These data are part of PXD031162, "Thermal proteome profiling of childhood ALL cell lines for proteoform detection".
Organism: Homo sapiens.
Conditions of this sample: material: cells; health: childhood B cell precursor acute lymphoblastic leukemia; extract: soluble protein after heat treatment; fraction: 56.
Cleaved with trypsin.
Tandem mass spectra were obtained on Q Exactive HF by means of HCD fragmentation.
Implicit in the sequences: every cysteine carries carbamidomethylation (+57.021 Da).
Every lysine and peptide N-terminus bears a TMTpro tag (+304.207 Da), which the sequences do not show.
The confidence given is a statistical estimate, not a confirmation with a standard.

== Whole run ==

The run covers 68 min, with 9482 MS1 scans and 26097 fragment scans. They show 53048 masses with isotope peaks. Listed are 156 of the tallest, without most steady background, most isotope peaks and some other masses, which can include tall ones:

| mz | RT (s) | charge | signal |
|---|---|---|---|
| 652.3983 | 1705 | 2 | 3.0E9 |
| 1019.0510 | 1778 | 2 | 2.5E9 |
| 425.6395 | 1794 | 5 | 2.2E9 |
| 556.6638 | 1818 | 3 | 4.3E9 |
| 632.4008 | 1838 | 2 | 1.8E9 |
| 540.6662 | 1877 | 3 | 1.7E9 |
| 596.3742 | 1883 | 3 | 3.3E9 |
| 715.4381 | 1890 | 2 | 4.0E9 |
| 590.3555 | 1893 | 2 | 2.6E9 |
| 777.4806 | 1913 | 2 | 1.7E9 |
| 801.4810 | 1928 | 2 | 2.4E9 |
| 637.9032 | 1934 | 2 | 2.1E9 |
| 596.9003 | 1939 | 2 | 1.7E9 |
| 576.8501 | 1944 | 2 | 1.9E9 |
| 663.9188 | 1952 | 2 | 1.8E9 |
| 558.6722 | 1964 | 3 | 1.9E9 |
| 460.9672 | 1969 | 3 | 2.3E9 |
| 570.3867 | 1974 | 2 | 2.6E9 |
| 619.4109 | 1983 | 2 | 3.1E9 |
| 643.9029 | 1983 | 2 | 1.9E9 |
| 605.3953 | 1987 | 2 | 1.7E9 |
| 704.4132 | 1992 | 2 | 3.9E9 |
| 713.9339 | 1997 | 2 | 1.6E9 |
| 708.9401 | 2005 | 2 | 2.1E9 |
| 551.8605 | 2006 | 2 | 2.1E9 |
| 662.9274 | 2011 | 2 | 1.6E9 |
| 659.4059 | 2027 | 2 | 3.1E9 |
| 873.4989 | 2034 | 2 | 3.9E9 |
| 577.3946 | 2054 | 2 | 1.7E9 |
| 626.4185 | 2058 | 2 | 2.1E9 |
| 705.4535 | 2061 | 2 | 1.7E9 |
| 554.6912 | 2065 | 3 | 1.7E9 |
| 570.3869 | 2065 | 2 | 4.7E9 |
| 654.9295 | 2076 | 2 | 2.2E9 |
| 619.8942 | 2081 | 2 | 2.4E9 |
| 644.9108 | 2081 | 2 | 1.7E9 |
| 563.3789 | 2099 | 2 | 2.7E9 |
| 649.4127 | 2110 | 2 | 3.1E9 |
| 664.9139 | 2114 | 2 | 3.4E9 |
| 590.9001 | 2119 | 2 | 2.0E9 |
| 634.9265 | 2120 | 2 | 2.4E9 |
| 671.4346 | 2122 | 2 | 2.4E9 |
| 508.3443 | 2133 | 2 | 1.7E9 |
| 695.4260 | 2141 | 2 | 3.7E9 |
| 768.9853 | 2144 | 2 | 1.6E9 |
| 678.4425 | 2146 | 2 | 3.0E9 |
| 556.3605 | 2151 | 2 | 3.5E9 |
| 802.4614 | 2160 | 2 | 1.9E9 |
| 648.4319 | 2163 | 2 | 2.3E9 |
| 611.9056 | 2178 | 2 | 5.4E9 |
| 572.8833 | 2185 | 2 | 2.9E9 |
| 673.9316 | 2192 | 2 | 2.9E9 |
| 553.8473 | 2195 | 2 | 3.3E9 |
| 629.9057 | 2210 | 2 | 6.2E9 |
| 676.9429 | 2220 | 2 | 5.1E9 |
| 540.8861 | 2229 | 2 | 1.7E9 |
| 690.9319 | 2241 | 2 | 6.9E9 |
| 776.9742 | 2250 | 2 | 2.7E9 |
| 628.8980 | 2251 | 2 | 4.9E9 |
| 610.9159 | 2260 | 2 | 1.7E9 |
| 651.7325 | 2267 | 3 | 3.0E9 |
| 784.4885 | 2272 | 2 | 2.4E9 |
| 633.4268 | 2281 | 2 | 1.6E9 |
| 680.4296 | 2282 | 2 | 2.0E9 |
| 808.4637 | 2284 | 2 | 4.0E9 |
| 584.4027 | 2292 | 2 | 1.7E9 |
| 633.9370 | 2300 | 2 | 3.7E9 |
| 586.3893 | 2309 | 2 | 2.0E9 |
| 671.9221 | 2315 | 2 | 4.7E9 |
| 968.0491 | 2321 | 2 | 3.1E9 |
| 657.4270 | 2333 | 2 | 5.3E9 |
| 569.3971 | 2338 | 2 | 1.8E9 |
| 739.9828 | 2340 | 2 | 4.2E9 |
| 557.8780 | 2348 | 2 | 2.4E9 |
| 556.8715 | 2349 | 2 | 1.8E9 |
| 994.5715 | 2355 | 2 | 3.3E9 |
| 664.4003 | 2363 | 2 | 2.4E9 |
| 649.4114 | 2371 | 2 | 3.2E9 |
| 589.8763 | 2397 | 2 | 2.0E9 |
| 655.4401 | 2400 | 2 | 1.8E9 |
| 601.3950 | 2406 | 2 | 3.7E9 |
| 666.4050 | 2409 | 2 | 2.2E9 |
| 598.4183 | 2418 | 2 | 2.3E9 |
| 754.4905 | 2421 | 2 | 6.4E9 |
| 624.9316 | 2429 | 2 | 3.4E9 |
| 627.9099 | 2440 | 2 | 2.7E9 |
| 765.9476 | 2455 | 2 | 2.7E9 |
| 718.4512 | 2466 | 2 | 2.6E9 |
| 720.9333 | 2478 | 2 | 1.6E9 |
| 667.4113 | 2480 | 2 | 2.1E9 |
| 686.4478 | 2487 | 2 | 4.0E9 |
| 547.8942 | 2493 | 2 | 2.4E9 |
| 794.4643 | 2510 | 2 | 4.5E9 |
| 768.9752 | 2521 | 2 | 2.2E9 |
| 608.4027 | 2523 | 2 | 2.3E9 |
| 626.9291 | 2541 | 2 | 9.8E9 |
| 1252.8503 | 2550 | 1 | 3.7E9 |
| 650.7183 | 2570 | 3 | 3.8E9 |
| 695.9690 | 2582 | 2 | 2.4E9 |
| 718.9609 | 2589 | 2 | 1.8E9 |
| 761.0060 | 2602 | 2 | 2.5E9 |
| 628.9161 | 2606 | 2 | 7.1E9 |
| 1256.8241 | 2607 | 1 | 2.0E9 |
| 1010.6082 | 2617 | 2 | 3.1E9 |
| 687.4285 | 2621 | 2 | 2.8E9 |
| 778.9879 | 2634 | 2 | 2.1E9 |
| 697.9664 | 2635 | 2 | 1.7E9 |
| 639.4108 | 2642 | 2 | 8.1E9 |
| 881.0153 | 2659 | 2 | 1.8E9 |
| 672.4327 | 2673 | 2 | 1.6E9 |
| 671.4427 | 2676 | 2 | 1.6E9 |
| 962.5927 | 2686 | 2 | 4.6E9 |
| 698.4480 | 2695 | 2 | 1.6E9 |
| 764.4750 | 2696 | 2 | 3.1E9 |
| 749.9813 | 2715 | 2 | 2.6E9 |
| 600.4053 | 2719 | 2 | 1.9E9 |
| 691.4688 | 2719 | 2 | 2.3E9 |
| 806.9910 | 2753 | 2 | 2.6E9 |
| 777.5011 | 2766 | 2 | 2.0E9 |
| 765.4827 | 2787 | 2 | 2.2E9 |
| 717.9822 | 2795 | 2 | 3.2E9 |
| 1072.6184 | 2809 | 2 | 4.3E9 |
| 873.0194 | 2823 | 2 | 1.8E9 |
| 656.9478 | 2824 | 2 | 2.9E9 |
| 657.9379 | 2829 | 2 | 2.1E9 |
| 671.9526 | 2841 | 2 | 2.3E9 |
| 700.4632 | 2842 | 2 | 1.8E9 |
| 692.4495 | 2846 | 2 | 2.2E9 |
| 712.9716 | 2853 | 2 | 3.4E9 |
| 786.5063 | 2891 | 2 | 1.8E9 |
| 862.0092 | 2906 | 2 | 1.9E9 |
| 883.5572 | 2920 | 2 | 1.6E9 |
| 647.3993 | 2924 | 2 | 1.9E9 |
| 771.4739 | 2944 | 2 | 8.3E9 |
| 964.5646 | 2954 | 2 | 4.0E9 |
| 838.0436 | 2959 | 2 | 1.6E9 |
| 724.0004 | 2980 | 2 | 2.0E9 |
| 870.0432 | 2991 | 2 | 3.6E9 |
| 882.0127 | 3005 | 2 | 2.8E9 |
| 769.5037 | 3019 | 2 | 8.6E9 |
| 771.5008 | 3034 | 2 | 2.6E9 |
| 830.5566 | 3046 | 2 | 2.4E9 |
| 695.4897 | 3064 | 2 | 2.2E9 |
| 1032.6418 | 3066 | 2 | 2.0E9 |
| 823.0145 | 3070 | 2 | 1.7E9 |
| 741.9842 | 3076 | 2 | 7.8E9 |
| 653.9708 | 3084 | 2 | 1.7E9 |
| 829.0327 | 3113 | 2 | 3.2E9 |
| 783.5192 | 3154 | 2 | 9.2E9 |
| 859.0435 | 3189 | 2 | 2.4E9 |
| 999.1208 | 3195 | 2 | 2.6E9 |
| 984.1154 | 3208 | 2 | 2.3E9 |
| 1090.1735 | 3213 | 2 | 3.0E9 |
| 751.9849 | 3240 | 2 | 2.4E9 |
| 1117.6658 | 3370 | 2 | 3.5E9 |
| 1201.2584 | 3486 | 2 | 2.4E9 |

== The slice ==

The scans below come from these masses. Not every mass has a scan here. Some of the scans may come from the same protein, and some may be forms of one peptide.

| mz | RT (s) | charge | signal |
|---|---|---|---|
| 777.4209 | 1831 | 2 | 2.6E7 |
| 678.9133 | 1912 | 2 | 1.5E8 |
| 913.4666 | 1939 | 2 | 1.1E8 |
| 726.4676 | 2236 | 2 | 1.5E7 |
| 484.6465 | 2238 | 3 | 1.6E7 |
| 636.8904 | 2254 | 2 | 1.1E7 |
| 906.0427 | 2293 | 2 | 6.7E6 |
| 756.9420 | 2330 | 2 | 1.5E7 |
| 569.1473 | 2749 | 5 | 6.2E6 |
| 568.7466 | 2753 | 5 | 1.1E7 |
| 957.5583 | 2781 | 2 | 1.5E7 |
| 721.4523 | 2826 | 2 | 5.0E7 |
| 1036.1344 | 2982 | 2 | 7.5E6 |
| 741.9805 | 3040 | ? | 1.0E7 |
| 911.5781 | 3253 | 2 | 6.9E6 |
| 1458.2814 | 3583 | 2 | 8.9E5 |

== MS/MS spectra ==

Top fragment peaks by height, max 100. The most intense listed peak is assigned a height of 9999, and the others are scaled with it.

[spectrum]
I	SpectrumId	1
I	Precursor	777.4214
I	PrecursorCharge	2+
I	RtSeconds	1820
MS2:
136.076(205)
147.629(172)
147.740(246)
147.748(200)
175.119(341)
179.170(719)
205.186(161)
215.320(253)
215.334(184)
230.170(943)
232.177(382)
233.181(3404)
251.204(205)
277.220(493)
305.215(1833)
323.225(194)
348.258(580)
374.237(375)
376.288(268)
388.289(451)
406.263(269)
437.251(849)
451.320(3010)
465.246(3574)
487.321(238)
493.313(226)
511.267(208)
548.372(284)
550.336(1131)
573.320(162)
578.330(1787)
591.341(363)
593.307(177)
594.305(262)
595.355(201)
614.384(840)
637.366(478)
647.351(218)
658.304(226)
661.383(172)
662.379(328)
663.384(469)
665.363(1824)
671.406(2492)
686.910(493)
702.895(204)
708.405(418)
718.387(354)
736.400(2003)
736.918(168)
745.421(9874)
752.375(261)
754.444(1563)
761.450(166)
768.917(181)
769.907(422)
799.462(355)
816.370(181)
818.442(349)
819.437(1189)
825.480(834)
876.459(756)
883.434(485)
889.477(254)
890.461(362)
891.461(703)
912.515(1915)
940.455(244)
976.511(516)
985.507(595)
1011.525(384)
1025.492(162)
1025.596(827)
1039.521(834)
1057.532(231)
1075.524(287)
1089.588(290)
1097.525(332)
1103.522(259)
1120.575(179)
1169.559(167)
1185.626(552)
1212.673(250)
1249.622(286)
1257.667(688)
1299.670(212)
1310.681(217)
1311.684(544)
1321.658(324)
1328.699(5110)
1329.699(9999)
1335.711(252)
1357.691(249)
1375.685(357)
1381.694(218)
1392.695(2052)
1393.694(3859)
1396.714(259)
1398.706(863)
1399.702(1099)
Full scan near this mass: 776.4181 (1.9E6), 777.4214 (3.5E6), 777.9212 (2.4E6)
Potential peptides: {"CISAM[Oxidation]GYK": "99%"}
Fragment annotation:
Y immonium: 136.076
whole tag: 305.215
a1: 437.251
y1: 451.320
b1: 465.246
a2: 550.336
b2: 578.330
y2: 614.384
a3: 637.366
b3-H2O: 647.351
b3: 665.363
y3: 671.406
a4: 708.405
b4-H2O: 718.387
b4: 736.400
parent-CH4SO²⁺: 745.421
y4-CH4SO: 754.444
y4: 818.442
b5-CH4SO: 819.437
y5-CH4SO: 825.480
b6-CH4SO: 876.459
b5: 883.434
y5: 889.477
y6-CH4SO: 912.515
b6: 940.455
y6: 976.511
y7-CH4SO: 1025.596
b7-CH4SO: 1039.521
a7: 1075.524
y7: 1089.588
b7: 1103.522

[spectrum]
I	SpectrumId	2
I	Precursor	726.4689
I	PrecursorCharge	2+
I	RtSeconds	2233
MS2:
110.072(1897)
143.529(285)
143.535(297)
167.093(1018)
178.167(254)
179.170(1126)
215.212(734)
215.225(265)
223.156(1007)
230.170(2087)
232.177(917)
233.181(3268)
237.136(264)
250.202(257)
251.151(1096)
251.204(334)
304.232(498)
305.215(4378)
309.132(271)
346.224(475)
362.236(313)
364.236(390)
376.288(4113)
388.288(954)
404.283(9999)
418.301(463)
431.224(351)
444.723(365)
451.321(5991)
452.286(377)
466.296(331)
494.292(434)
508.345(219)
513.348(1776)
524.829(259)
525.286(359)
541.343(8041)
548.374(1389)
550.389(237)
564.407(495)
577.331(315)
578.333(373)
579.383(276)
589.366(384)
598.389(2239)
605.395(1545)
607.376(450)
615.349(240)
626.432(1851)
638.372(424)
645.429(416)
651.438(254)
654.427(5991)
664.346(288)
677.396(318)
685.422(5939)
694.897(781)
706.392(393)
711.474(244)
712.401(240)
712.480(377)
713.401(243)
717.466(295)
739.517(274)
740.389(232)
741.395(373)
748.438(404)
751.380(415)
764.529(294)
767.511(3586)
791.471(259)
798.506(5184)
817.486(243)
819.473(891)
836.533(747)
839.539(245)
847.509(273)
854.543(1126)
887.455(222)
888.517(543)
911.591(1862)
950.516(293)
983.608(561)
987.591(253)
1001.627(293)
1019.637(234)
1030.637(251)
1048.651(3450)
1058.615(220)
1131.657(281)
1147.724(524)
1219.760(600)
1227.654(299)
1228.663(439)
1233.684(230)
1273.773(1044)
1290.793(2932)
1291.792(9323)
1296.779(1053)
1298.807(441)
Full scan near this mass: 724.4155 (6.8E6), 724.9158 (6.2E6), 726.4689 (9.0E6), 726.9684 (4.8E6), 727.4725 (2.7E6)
Potential peptides: {"VHIISFK": "99%"}
Fragment annotation:
H immonium: 110.072
internal HI-CO: 223.156
internal HI: 251.151
whole tag: 305.215
internal HII: 364.236
a1: 376.288
b1: 404.283
y1: 451.321
a2: 513.348
y6²⁺: 524.829
b2: 541.343
y2: 598.389
a3: 626.432
b3: 654.427
y3: 685.422
parent-H2O²⁺: 717.466
a4: 739.517
b4: 767.511
y4: 798.506
b5-H2O: 836.533
b5: 854.543
y5: 911.591
b6-H2O: 983.608
y6-H2O: 1030.637
y6: 1048.651

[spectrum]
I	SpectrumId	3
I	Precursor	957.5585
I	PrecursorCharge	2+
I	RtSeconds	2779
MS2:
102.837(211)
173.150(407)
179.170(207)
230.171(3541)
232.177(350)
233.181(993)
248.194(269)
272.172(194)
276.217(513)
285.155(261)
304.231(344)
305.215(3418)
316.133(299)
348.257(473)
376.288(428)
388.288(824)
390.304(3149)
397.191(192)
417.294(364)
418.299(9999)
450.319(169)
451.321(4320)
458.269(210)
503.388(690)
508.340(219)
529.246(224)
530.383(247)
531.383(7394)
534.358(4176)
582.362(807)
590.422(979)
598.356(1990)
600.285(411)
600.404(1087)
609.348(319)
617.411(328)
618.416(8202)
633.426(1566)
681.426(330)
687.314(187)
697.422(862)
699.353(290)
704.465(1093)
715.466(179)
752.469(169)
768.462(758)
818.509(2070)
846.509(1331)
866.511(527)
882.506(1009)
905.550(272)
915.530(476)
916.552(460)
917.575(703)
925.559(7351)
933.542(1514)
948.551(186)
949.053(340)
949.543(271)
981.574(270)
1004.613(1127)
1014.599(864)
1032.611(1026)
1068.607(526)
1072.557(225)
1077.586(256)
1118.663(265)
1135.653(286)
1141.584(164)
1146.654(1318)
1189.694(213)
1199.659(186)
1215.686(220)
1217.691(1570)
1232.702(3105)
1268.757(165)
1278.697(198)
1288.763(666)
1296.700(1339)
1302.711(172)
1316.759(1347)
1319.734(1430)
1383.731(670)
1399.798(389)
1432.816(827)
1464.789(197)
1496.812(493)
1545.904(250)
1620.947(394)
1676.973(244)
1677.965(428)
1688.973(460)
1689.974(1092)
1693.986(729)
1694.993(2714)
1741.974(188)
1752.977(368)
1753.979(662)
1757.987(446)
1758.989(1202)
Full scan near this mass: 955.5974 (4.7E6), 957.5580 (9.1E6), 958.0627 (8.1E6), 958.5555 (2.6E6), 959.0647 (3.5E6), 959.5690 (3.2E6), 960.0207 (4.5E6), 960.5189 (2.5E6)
Potential peptides: {"LLSPMSVNAVM[Oxidation]K": "99%"}
Fragment annotation:
internal VNA: 285.155
whole tag: 305.215
internal SPM: 316.133
a1: 390.304
b1: 418.299
y1: 451.321
a2: 503.388
internal PMSVN: 529.246
b2: 531.383
y2-CH4SO: 534.358
a3: 590.422
y2: 598.356
internal PMSVNA: 600.285
b3-H2O: 600.404
b3: 618.416
y3-CH4SO: 633.426
y3: 697.422
y4-CH4SO: 704.465
b4: 715.466
y4: 768.462
a5: 818.509
b5: 846.509
y5: 882.506
a6: 905.550
b6-H2O: 915.530
y6-CH4SO: 917.575
parent-CH4SO²⁺: 925.559
b6: 933.542
parent-H2O²⁺: 948.551
parent-NH3²⁺: 949.053
y6: 981.574
a7: 1004.613
b7-H2O: 1014.599
b7: 1032.611
y7: 1068.607
a8: 1118.663
y8-CH4SO: 1135.653
b8: 1146.654
a9: 1189.694
b9: 1217.691
y9-CH4SO: 1232.702
y9-H2O: 1278.697
a10: 1288.763
y9: 1296.700
b10: 1316.759
y10-CH4SO: 1319.734
y10: 1383.731
b11-CH4SO: 1399.798
y11-CH4SO: 1432.816
y11: 1496.812

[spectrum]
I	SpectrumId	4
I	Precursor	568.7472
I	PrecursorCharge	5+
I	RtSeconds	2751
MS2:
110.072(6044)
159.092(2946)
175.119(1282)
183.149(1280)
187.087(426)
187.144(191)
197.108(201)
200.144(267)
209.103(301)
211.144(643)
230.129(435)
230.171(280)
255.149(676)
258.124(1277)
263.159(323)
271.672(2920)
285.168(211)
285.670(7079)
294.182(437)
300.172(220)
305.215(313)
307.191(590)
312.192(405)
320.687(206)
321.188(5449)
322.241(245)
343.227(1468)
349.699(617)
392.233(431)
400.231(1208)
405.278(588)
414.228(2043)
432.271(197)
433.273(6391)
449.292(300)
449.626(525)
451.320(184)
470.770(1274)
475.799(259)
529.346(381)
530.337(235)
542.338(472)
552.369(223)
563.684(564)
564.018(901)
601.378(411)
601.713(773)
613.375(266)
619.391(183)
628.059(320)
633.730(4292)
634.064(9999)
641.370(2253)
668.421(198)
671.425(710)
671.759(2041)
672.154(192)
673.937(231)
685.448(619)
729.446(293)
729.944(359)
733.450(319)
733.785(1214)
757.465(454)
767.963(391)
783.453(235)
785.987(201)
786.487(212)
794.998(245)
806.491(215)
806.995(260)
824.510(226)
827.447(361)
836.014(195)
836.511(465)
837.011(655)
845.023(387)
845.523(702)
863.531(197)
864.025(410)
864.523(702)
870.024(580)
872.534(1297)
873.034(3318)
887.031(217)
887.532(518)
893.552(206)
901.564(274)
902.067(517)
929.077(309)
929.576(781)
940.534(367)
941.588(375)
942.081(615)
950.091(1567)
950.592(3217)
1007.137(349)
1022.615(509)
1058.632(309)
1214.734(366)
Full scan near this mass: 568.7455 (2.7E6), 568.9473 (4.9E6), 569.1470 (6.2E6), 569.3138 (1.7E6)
Potential peptides: {"QHAWLPLTIEIKDRLQLR isolated at M+1": "99%"}
Fragment annotation:
H immonium: 110.072
W immonium: 159.092
y1: 175.119
internal LP-CO: 183.149
internal HA: 209.103
internal LP: 211.144
internal AW-CO: 230.129
internal AW: 258.124
b2²⁺: 285.670
internal PLT-H2O: 294.182
internal WL: 300.172
whole tag: 305.215
internal PLT: 312.192
b3²⁺: 321.188
y5²⁺: 343.227
a1: 405.278
b4²⁺: 414.228
b1: 433.273
y8³⁺: 449.292
y8³⁺ isotope: 449.626
b5²⁺: 470.770
y4: 529.346
a2: 542.338
y11³⁺: 563.684
y11³⁺ isotope: 564.018
y12³⁺: 601.378
y12³⁺ isotope: 601.713
a3: 613.375
y13³⁺: 633.730
y13³⁺ isotope: 634.064
b3: 641.370
y5-NH3: 668.421
y14³⁺: 671.425
y14³⁺ isotope: 671.759
y5: 685.448
y9-NH3²⁺: 729.446
y9-NH3²⁺ isotope: 729.944
y15³⁺: 733.450
y15³⁺ isotope: 733.785
y6-NH3: 783.453
y10-NH3²⁺: 785.987
y10-NH3²⁺ isotope: 786.487
b4: 827.447
y11-H2O²⁺: 836.014
y11-NH3²⁺: 836.511
y11-NH3²⁺ isotope: 837.011
y11²⁺: 845.023
y11²⁺ isotope: 845.523
y12²⁺: 901.564
y12²⁺ isotope: 902.067
b5: 940.534
y13²⁺: 950.091
y13²⁺ isotope: 950.592

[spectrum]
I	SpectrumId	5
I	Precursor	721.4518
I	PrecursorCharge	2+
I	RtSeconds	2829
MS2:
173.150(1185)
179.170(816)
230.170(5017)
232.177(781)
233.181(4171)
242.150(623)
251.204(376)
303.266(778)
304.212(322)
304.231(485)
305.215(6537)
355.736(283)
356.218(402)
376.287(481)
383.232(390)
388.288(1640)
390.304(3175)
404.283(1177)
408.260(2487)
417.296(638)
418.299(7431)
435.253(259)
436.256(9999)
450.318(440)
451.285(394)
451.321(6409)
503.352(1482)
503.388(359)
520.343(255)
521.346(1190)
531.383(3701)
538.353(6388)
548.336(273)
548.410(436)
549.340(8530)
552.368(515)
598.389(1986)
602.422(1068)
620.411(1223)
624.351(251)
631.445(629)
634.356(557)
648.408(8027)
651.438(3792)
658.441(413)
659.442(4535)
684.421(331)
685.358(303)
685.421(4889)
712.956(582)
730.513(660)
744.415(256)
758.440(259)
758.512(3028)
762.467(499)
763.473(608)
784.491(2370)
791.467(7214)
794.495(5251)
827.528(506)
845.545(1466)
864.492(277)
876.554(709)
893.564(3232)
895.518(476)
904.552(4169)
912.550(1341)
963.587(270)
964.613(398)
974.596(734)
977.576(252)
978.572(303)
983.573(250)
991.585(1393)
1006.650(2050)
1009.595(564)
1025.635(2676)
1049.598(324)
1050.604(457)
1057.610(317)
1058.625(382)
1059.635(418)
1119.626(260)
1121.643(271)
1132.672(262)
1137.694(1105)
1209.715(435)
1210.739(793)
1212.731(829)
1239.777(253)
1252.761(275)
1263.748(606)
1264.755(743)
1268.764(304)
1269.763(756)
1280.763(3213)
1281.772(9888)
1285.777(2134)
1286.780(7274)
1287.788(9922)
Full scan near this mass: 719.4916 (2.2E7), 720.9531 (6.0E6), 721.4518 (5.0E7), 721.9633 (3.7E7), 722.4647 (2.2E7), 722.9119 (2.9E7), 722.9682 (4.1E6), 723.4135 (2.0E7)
Potential peptides: {"MLVE[Methyl]LSK": "90%"}
Fragment annotation:
whole tag: 305.215
internal LVE[Methyl]: 356.218
a1: 408.260
b1: 436.256
y1: 451.321
y2-H2O: 520.343
a2: 521.346
y2: 538.353
b2: 549.340
a3: 620.411
b3: 648.408
y3: 651.438
a4: 763.473
b4: 791.467
y4: 794.495
a5: 876.554
y5: 893.564
b5: 904.552
a6: 963.587
b6: 991.585
y6: 1006.650

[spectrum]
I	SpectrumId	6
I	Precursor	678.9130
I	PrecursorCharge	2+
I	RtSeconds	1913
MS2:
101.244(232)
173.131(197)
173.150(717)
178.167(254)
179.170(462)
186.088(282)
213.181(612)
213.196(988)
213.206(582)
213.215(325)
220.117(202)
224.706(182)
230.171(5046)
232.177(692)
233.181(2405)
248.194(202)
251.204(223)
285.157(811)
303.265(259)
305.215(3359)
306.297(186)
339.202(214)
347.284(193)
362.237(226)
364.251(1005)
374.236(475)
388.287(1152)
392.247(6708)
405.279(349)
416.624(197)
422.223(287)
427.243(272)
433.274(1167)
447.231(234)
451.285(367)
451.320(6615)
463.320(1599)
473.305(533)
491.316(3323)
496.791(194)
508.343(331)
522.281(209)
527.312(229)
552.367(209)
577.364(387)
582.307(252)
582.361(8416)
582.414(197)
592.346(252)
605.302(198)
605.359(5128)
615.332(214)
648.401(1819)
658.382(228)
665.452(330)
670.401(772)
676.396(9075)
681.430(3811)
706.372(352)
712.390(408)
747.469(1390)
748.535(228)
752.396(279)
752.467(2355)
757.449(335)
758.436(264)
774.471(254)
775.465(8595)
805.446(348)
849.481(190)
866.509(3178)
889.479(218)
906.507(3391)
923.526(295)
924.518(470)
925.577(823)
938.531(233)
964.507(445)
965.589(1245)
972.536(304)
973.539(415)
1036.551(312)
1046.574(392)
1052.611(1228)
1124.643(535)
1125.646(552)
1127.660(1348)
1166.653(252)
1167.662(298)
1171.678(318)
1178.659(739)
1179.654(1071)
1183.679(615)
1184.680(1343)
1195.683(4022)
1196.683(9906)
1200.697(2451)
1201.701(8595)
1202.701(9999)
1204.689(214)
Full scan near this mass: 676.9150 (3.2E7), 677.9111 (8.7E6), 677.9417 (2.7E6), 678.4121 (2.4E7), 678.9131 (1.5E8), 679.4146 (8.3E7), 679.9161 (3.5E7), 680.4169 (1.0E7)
Potential peptides: {"SVNAVMK": "99%"}
Fragment annotation:
internal NA: 186.088
internal VNA: 285.157
whole tag: 305.215
a1: 364.251
b1: 392.247
y1: 451.320
a2: 463.320
b2-H2O: 473.305
b2: 491.316
a3: 577.364
y2: 582.361
b3: 605.359
a4: 648.401
b4-H2O: 658.382
parent-NH3²⁺: 670.401
b4: 676.396
y3: 681.430
a5: 747.469
y4: 752.467
b5-H2O: 757.449
b5-NH3: 758.436
b5: 775.465
y5-NH3: 849.481
y5: 866.509
b6-NH3: 889.479
b6: 906.507

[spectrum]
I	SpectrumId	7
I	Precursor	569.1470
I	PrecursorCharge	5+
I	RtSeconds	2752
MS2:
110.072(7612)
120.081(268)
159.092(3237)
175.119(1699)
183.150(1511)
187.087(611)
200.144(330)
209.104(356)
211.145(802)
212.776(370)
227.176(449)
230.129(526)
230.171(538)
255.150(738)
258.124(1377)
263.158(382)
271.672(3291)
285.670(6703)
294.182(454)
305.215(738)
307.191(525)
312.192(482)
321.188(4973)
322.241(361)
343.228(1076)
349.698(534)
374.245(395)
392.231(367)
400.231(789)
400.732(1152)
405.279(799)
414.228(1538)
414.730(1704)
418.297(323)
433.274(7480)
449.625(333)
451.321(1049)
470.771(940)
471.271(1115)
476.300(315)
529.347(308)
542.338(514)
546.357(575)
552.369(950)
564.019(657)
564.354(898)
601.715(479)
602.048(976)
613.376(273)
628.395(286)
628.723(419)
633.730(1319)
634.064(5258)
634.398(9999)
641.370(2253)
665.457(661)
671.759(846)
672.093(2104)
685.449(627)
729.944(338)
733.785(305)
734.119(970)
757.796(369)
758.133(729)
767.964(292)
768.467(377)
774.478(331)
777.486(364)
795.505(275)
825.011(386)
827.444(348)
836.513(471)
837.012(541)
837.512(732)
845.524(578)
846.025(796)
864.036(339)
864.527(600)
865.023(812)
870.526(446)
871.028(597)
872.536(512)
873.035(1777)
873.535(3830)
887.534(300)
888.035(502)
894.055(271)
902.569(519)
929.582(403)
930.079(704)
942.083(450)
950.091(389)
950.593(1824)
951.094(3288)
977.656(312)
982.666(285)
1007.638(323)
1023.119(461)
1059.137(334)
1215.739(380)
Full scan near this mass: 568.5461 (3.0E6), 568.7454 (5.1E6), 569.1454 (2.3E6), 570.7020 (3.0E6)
Potential peptides: {"QHAWLPLTIEIKDRLQLR isolated at M+3": "75%"}
Fragment annotation:
H immonium: 110.072
W immonium: 159.092
y1: 175.119
b2²⁺: 285.670
internal PLT-H2O: 294.182
whole tag: 305.215
internal PLT: 312.192
b3²⁺: 321.188
y5²⁺: 343.228
y6-NH3²⁺: 392.231
a1: 405.279
b4²⁺: 414.228
b4²⁺ isotope: 414.730
b1: 433.274
b5²⁺: 470.771
b5²⁺ isotope: 471.271
y4: 529.347
a2: 542.338
a3: 613.376
y13³⁺: 633.730
y13³⁺ isotope: 634.064
y13³⁺ 2nd isotope: 634.398
b3: 641.370
y5: 685.449
b4: 827.444
y11-NH3²⁺: 836.513
y11-NH3²⁺ isotope: 837.012
y11-NH3²⁺ 2nd isotope: 837.512
y13²⁺: 950.091
y13²⁺ isotope: 950.593
y13²⁺ 2nd isotope: 951.094

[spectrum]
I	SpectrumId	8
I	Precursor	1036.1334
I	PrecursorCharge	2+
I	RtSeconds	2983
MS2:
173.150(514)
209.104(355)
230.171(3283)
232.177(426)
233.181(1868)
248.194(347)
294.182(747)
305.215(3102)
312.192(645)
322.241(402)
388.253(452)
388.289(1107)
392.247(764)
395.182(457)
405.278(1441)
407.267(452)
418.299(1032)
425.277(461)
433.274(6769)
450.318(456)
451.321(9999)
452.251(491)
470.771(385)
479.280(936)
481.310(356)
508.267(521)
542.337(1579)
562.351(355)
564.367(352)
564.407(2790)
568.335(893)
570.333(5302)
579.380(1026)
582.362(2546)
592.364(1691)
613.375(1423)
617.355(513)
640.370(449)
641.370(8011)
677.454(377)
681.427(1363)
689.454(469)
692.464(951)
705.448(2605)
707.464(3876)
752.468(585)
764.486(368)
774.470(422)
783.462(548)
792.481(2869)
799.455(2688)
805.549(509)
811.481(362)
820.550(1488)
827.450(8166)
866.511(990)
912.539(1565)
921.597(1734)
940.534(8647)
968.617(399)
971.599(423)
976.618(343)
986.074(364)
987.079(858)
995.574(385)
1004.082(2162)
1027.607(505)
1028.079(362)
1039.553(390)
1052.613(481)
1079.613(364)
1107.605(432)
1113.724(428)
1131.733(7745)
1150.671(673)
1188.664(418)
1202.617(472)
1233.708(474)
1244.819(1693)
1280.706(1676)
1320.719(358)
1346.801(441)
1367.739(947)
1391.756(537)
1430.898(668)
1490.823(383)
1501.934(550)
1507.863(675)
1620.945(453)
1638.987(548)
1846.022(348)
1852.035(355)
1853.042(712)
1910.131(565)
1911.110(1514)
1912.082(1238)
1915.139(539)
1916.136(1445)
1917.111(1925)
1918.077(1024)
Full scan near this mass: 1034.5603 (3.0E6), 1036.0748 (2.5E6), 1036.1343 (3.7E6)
Potential peptides: {"QHAWLPLTIE[Methyl]IK": "90%"}
Fragment annotation:
internal HA: 209.104
internal PLT-H2O: 294.182
whole tag: 305.215
internal PLT: 312.192
internal HAW: 395.182
a1: 405.278
internal LPLT: 425.277
b1: 433.274
y1: 451.321
internal HAWL: 508.267
a2: 542.337
y2: 564.407
internal PLTIE[Methyl]: 568.335
b2: 570.333
a3: 613.375
b8-H2O²⁺: 617.355
b3: 641.370
y3-H2O: 689.454
y3: 707.464
a4: 799.455
y11-NH3²⁺: 811.481
y4: 820.550
b4: 827.450
a5: 912.539
y5: 921.597
b5: 940.534
y7-H2O: 1113.724
y7: 1131.733
b7: 1150.671
b8-H2O: 1233.708
y8: 1244.819
b9-H2O: 1346.801
y9: 1430.898
b10-NH3: 1490.823
y10: 1501.934
b10: 1507.863
b11: 1620.945
y11: 1638.987

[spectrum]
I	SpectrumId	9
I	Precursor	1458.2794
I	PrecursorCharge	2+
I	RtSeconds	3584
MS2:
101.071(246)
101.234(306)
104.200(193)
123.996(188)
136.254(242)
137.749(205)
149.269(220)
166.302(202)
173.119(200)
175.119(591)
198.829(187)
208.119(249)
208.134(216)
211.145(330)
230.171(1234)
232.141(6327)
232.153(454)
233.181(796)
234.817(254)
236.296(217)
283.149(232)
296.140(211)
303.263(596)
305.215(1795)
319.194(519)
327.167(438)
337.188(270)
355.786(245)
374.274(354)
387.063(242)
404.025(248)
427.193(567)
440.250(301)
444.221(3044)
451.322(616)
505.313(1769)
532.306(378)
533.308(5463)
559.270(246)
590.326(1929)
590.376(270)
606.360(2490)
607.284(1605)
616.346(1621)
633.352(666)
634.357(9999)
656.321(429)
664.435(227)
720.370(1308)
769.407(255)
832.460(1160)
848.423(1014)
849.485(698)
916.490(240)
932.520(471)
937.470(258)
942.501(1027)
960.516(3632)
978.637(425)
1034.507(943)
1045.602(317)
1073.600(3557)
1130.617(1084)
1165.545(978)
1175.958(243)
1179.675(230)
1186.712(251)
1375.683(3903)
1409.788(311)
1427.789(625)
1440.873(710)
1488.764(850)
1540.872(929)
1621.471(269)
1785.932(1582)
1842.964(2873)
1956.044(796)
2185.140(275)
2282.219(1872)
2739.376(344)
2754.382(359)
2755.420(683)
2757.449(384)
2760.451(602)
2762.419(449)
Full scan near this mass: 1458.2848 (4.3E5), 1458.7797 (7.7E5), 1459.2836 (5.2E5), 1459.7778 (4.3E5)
Potential peptides: {"PMTPTQIGPSLLPIMWQLYPDGR": "99%"}
Fragment annotation:
Q immonium: 101.071
y1: 175.119
internal LP: 211.145
y2: 232.141
whole tag: 305.215
internal PTQ: 327.167
a1: 374.274
y4-NH3: 427.193
internal PTQI: 440.250
y4: 444.221
a2: 505.313
b2: 533.308
internal IMWQ: 559.270
a3: 606.360
y5: 607.284
b3-H2O: 616.346
b3: 634.357
internal PIMWQ: 656.321
y6: 720.370
internal PIMWQL: 769.407
b5: 832.460
y7: 848.423
a6: 932.520
b6-H2O: 942.501
b6: 960.516
y8: 1034.507
a7: 1045.602
b7: 1073.600
b8: 1130.617
y9: 1165.545
y11: 1375.683
b11-H2O: 1409.788
b11: 1427.789
y12: 1488.764
b12: 1540.872
y15: 1785.932
y16: 1842.964
y17: 1956.044
y19: 2185.140
y20: 2282.219

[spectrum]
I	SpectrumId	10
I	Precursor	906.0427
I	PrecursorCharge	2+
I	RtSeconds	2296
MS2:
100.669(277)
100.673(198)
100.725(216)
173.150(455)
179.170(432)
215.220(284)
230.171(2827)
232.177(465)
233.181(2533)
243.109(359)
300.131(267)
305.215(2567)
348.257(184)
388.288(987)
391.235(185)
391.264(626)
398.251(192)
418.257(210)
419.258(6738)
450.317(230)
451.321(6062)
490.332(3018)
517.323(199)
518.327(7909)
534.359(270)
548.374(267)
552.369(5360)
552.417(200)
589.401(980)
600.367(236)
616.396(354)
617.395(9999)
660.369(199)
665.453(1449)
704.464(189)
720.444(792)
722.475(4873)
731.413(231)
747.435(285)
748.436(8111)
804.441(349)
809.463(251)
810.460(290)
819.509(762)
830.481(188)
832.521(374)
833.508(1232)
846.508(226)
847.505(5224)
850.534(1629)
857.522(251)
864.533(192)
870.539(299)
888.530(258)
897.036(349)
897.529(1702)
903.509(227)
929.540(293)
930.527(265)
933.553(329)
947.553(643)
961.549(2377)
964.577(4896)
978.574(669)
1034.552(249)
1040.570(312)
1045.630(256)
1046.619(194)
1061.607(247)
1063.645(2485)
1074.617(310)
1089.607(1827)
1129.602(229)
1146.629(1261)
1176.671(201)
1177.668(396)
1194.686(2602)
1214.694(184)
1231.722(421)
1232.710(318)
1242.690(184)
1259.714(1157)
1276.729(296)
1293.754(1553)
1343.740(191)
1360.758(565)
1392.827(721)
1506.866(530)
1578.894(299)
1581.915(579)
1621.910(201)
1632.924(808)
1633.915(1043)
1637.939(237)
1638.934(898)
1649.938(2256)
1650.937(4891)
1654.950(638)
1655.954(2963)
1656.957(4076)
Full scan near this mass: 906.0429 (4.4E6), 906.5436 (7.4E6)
Potential peptides: {"NVVMVNQGLTK": "99%"}
Fragment annotation:
internal NQ: 243.109
internal NQG: 300.131
whole tag: 305.215
a1: 391.264
b1: 419.258
y1: 451.321
a2: 490.332
b2: 518.327
y2-H2O: 534.359
y2: 552.369
a3: 589.401
b3-NH3: 600.367
b3: 617.395
y3: 665.453
y4-H2O: 704.464
a4: 720.444
y4: 722.475
b4-NH3: 731.413
b4: 748.436
a5: 819.509
b5-NH3: 830.481
y5-H2O: 832.521
y5-NH3: 833.508
b5: 847.505
y5: 850.534
parent-H2O²⁺: 897.036
parent-NH3²⁺: 897.529
a6: 933.553
y6-NH3: 947.553
b6: 961.549
y6: 964.577
y7-H2O: 1045.630
y7-NH3: 1046.619
a7: 1061.607
y7: 1063.645
b7: 1089.607
b8-NH3: 1129.602
b8: 1146.629
y8-H2O: 1176.671
y8-NH3: 1177.668
y8: 1194.686
a9: 1231.722
b9-NH3: 1242.690
b9: 1259.714
y9-NH3: 1276.729
y9: 1293.754
b10-NH3: 1343.740
b10: 1360.758
y10: 1392.827

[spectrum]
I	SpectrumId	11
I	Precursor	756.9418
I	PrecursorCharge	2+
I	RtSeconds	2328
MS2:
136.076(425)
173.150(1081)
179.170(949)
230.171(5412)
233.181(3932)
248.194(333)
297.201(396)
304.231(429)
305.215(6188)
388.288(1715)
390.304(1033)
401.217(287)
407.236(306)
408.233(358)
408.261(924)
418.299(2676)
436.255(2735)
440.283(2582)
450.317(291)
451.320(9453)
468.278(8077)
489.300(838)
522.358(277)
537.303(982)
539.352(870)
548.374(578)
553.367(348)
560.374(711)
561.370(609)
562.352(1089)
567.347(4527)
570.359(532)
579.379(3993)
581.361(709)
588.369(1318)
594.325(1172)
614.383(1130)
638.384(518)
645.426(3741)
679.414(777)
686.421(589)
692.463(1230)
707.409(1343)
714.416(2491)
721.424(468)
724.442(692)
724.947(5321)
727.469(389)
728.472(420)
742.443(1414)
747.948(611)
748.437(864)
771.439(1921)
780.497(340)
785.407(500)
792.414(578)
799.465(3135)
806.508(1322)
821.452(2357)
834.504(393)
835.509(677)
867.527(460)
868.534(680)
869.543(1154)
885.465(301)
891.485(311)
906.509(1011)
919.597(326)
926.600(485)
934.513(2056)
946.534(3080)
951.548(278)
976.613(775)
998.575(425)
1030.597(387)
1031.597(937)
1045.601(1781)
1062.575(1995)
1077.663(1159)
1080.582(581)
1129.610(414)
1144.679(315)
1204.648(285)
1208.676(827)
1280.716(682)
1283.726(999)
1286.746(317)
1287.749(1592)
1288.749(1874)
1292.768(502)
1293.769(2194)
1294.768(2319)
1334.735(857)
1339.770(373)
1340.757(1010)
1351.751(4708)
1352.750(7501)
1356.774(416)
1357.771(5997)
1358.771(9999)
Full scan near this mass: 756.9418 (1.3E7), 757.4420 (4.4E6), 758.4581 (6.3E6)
Potential peptides: {"YVFGYQK": "99%"}
Fragment annotation:
Y immonium: 136.076
whole tag: 305.215
a1: 440.283
y1: 451.320
b1: 468.278
a2: 539.352
y2-H2O: 561.370
y2-NH3: 562.352
b2: 567.347
y2: 579.379
a3: 686.421
b3: 714.416
y3: 742.443
b4: 771.439
y4: 799.465
y5: 946.534
y6: 1045.601

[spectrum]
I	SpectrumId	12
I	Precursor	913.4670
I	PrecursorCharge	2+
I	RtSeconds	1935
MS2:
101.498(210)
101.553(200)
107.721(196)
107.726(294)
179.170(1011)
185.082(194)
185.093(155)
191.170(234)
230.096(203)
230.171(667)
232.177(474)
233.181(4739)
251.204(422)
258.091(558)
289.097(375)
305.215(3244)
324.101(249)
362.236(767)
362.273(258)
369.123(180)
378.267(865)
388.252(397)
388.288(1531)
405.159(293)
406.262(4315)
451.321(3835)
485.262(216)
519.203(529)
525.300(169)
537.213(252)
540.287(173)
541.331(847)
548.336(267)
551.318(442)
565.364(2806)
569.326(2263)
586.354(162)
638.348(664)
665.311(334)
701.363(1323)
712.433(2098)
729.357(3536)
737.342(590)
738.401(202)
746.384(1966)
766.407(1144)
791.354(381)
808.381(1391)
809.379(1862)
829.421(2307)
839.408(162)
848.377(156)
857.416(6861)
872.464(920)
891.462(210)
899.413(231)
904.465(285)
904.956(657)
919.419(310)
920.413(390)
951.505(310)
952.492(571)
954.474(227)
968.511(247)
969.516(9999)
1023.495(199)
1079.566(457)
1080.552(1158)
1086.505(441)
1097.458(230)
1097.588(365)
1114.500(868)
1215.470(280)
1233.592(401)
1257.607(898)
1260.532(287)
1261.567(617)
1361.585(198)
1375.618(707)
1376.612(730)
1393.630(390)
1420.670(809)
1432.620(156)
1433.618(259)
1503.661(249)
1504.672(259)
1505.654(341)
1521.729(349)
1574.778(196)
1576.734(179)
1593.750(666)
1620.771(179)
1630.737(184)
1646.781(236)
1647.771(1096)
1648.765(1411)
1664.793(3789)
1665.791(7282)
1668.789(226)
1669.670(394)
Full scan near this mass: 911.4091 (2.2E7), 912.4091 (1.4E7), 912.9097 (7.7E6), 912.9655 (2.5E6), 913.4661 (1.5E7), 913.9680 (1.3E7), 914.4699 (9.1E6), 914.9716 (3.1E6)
Potential peptides: {"TYCQPCFNK": "99%"}
Fragment annotation:
internal PC-CO: 230.096
internal PC: 258.091
internal CQ: 289.097
whole tag: 305.215
internal YC: 324.101
a1: 378.267
internal PCF: 405.159
b1: 406.262
y1: 451.321
y5²⁺: 485.262
internal PCFN: 519.203
a2: 541.331
y2-NH3: 548.336
b2-H2O: 551.318
y2: 565.364
b2: 569.326
a3: 701.363
y3: 712.433
b3: 729.357
a4: 829.421
b4-H2O: 839.408
b4: 857.416
y4: 872.464
parent-H2O²⁺: 904.465
parent-NH3²⁺: 904.956
y5-NH3: 952.492
b5: 954.474
y5: 969.516
y6-NH3: 1080.552
a6: 1086.505
b6: 1114.500
y7: 1257.607
b7: 1261.567
b8: 1375.618
b8 isotope: 1376.612
y8: 1420.670

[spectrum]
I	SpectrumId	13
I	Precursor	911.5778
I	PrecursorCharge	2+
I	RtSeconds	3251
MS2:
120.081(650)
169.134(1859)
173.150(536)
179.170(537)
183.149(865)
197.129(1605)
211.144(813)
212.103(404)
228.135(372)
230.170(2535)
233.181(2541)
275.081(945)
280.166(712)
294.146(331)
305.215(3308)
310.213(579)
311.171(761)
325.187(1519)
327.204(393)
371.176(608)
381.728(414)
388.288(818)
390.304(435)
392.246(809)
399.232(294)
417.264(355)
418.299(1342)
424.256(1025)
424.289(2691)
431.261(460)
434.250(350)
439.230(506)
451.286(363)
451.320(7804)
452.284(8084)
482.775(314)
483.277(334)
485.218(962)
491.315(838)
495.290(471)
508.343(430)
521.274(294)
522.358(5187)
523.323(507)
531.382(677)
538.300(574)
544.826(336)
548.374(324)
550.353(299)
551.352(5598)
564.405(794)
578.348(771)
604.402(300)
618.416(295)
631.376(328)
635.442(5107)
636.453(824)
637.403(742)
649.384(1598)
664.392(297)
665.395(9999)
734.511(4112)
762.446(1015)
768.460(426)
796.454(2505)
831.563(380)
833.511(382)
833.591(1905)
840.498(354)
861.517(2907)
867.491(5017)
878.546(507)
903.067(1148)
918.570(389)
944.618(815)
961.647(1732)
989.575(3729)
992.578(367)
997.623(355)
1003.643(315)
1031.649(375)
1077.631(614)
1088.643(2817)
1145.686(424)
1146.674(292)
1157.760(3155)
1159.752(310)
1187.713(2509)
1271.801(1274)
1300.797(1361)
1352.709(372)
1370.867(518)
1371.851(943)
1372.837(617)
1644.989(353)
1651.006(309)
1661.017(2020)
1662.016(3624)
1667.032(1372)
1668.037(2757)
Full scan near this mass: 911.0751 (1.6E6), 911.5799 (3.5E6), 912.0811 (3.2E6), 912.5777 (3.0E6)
Potential peptides: {"FVNPVQVVLAK": "99%"}
Fragment annotation:
F immonium: 120.081
internal PV-CO: 169.134
internal PV: 197.129
internal NP: 212.103
internal VQ: 228.135
whole tag: 305.215
internal VNP: 311.171
internal PVQ: 325.187
internal VQV: 327.204
internal PVQV: 424.256
a1: 424.289
internal NPVQ: 439.230
y1: 451.320
b1: 452.284
y2: 522.358
internal PVQVV: 523.323
b2: 551.352
y3-NH3: 618.416
y3: 635.442
a3: 637.403
b3: 665.395
y4: 734.511
b4: 762.446
b5: 861.517
parent-NH3²⁺: 903.067
y6-NH3: 944.618
b6: 989.575
b7: 1088.643
y8: 1157.760
b8: 1187.713
y9: 1271.801
b9: 1300.797
y10: 1370.867

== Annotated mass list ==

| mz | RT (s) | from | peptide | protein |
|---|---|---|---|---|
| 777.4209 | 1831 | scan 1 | CISAM[Oxidation]GYK | LPXN |
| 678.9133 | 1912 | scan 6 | SVNAVMK | CCT4 |
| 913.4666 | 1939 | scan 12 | TYCQPCFNK | LPXN |
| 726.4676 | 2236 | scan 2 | VHIISFK | GATM |
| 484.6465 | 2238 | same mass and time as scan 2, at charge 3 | VHIISFK | GATM |
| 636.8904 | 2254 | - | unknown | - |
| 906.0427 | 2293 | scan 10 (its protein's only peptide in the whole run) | NVVMVNQGLTK | CCNB1 (rests on one peptide) |
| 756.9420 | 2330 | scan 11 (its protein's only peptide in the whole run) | YVFGYQK | SHCBP1 (rests on one peptide) |
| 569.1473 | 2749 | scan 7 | QHAWLPLTIEIKDRLQLR isolated at M+3 (uncertain) | TCL1A, if the peptide is right |
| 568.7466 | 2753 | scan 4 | QHAWLPLTIEIKDRLQLR isolated at M+1 | TCL1A |
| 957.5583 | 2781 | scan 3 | LLSPMSVNAVM[Oxidation]K | CCT4 |
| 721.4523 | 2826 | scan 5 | MLVE[Methyl]LSK | CCT4 |
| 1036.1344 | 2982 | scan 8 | QHAWLPLTIE[Methyl]IK | TCL1A |
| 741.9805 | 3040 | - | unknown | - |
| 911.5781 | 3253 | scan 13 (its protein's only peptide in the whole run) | FVNPVQVVLAK | VPS13D (rests on one peptide) |
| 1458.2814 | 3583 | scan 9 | PMTPTQIGPSLLPIMWQLYPDGR | TCL1A |

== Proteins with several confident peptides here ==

- Scans 1 and 12: 2 peptides of Leupaxin (LPXN, O60711). These scans cover residues 340-347 and 374-382 of its 386 residues.
- Scans 3, 5 and 6: 3 peptides of T-complex protein 1 subunit delta (CCT4, P50991). These scans cover residues 90-96 and 182-193 of its 539 residues.
- Scans 4, 8 and 9: 3 peptides of T-cell leukemia/lymphoma protein 1A (TCL1A, P56279). These scans cover residues 31-48 and 61-83 of its 114 residues. Scan 7 may belong here too.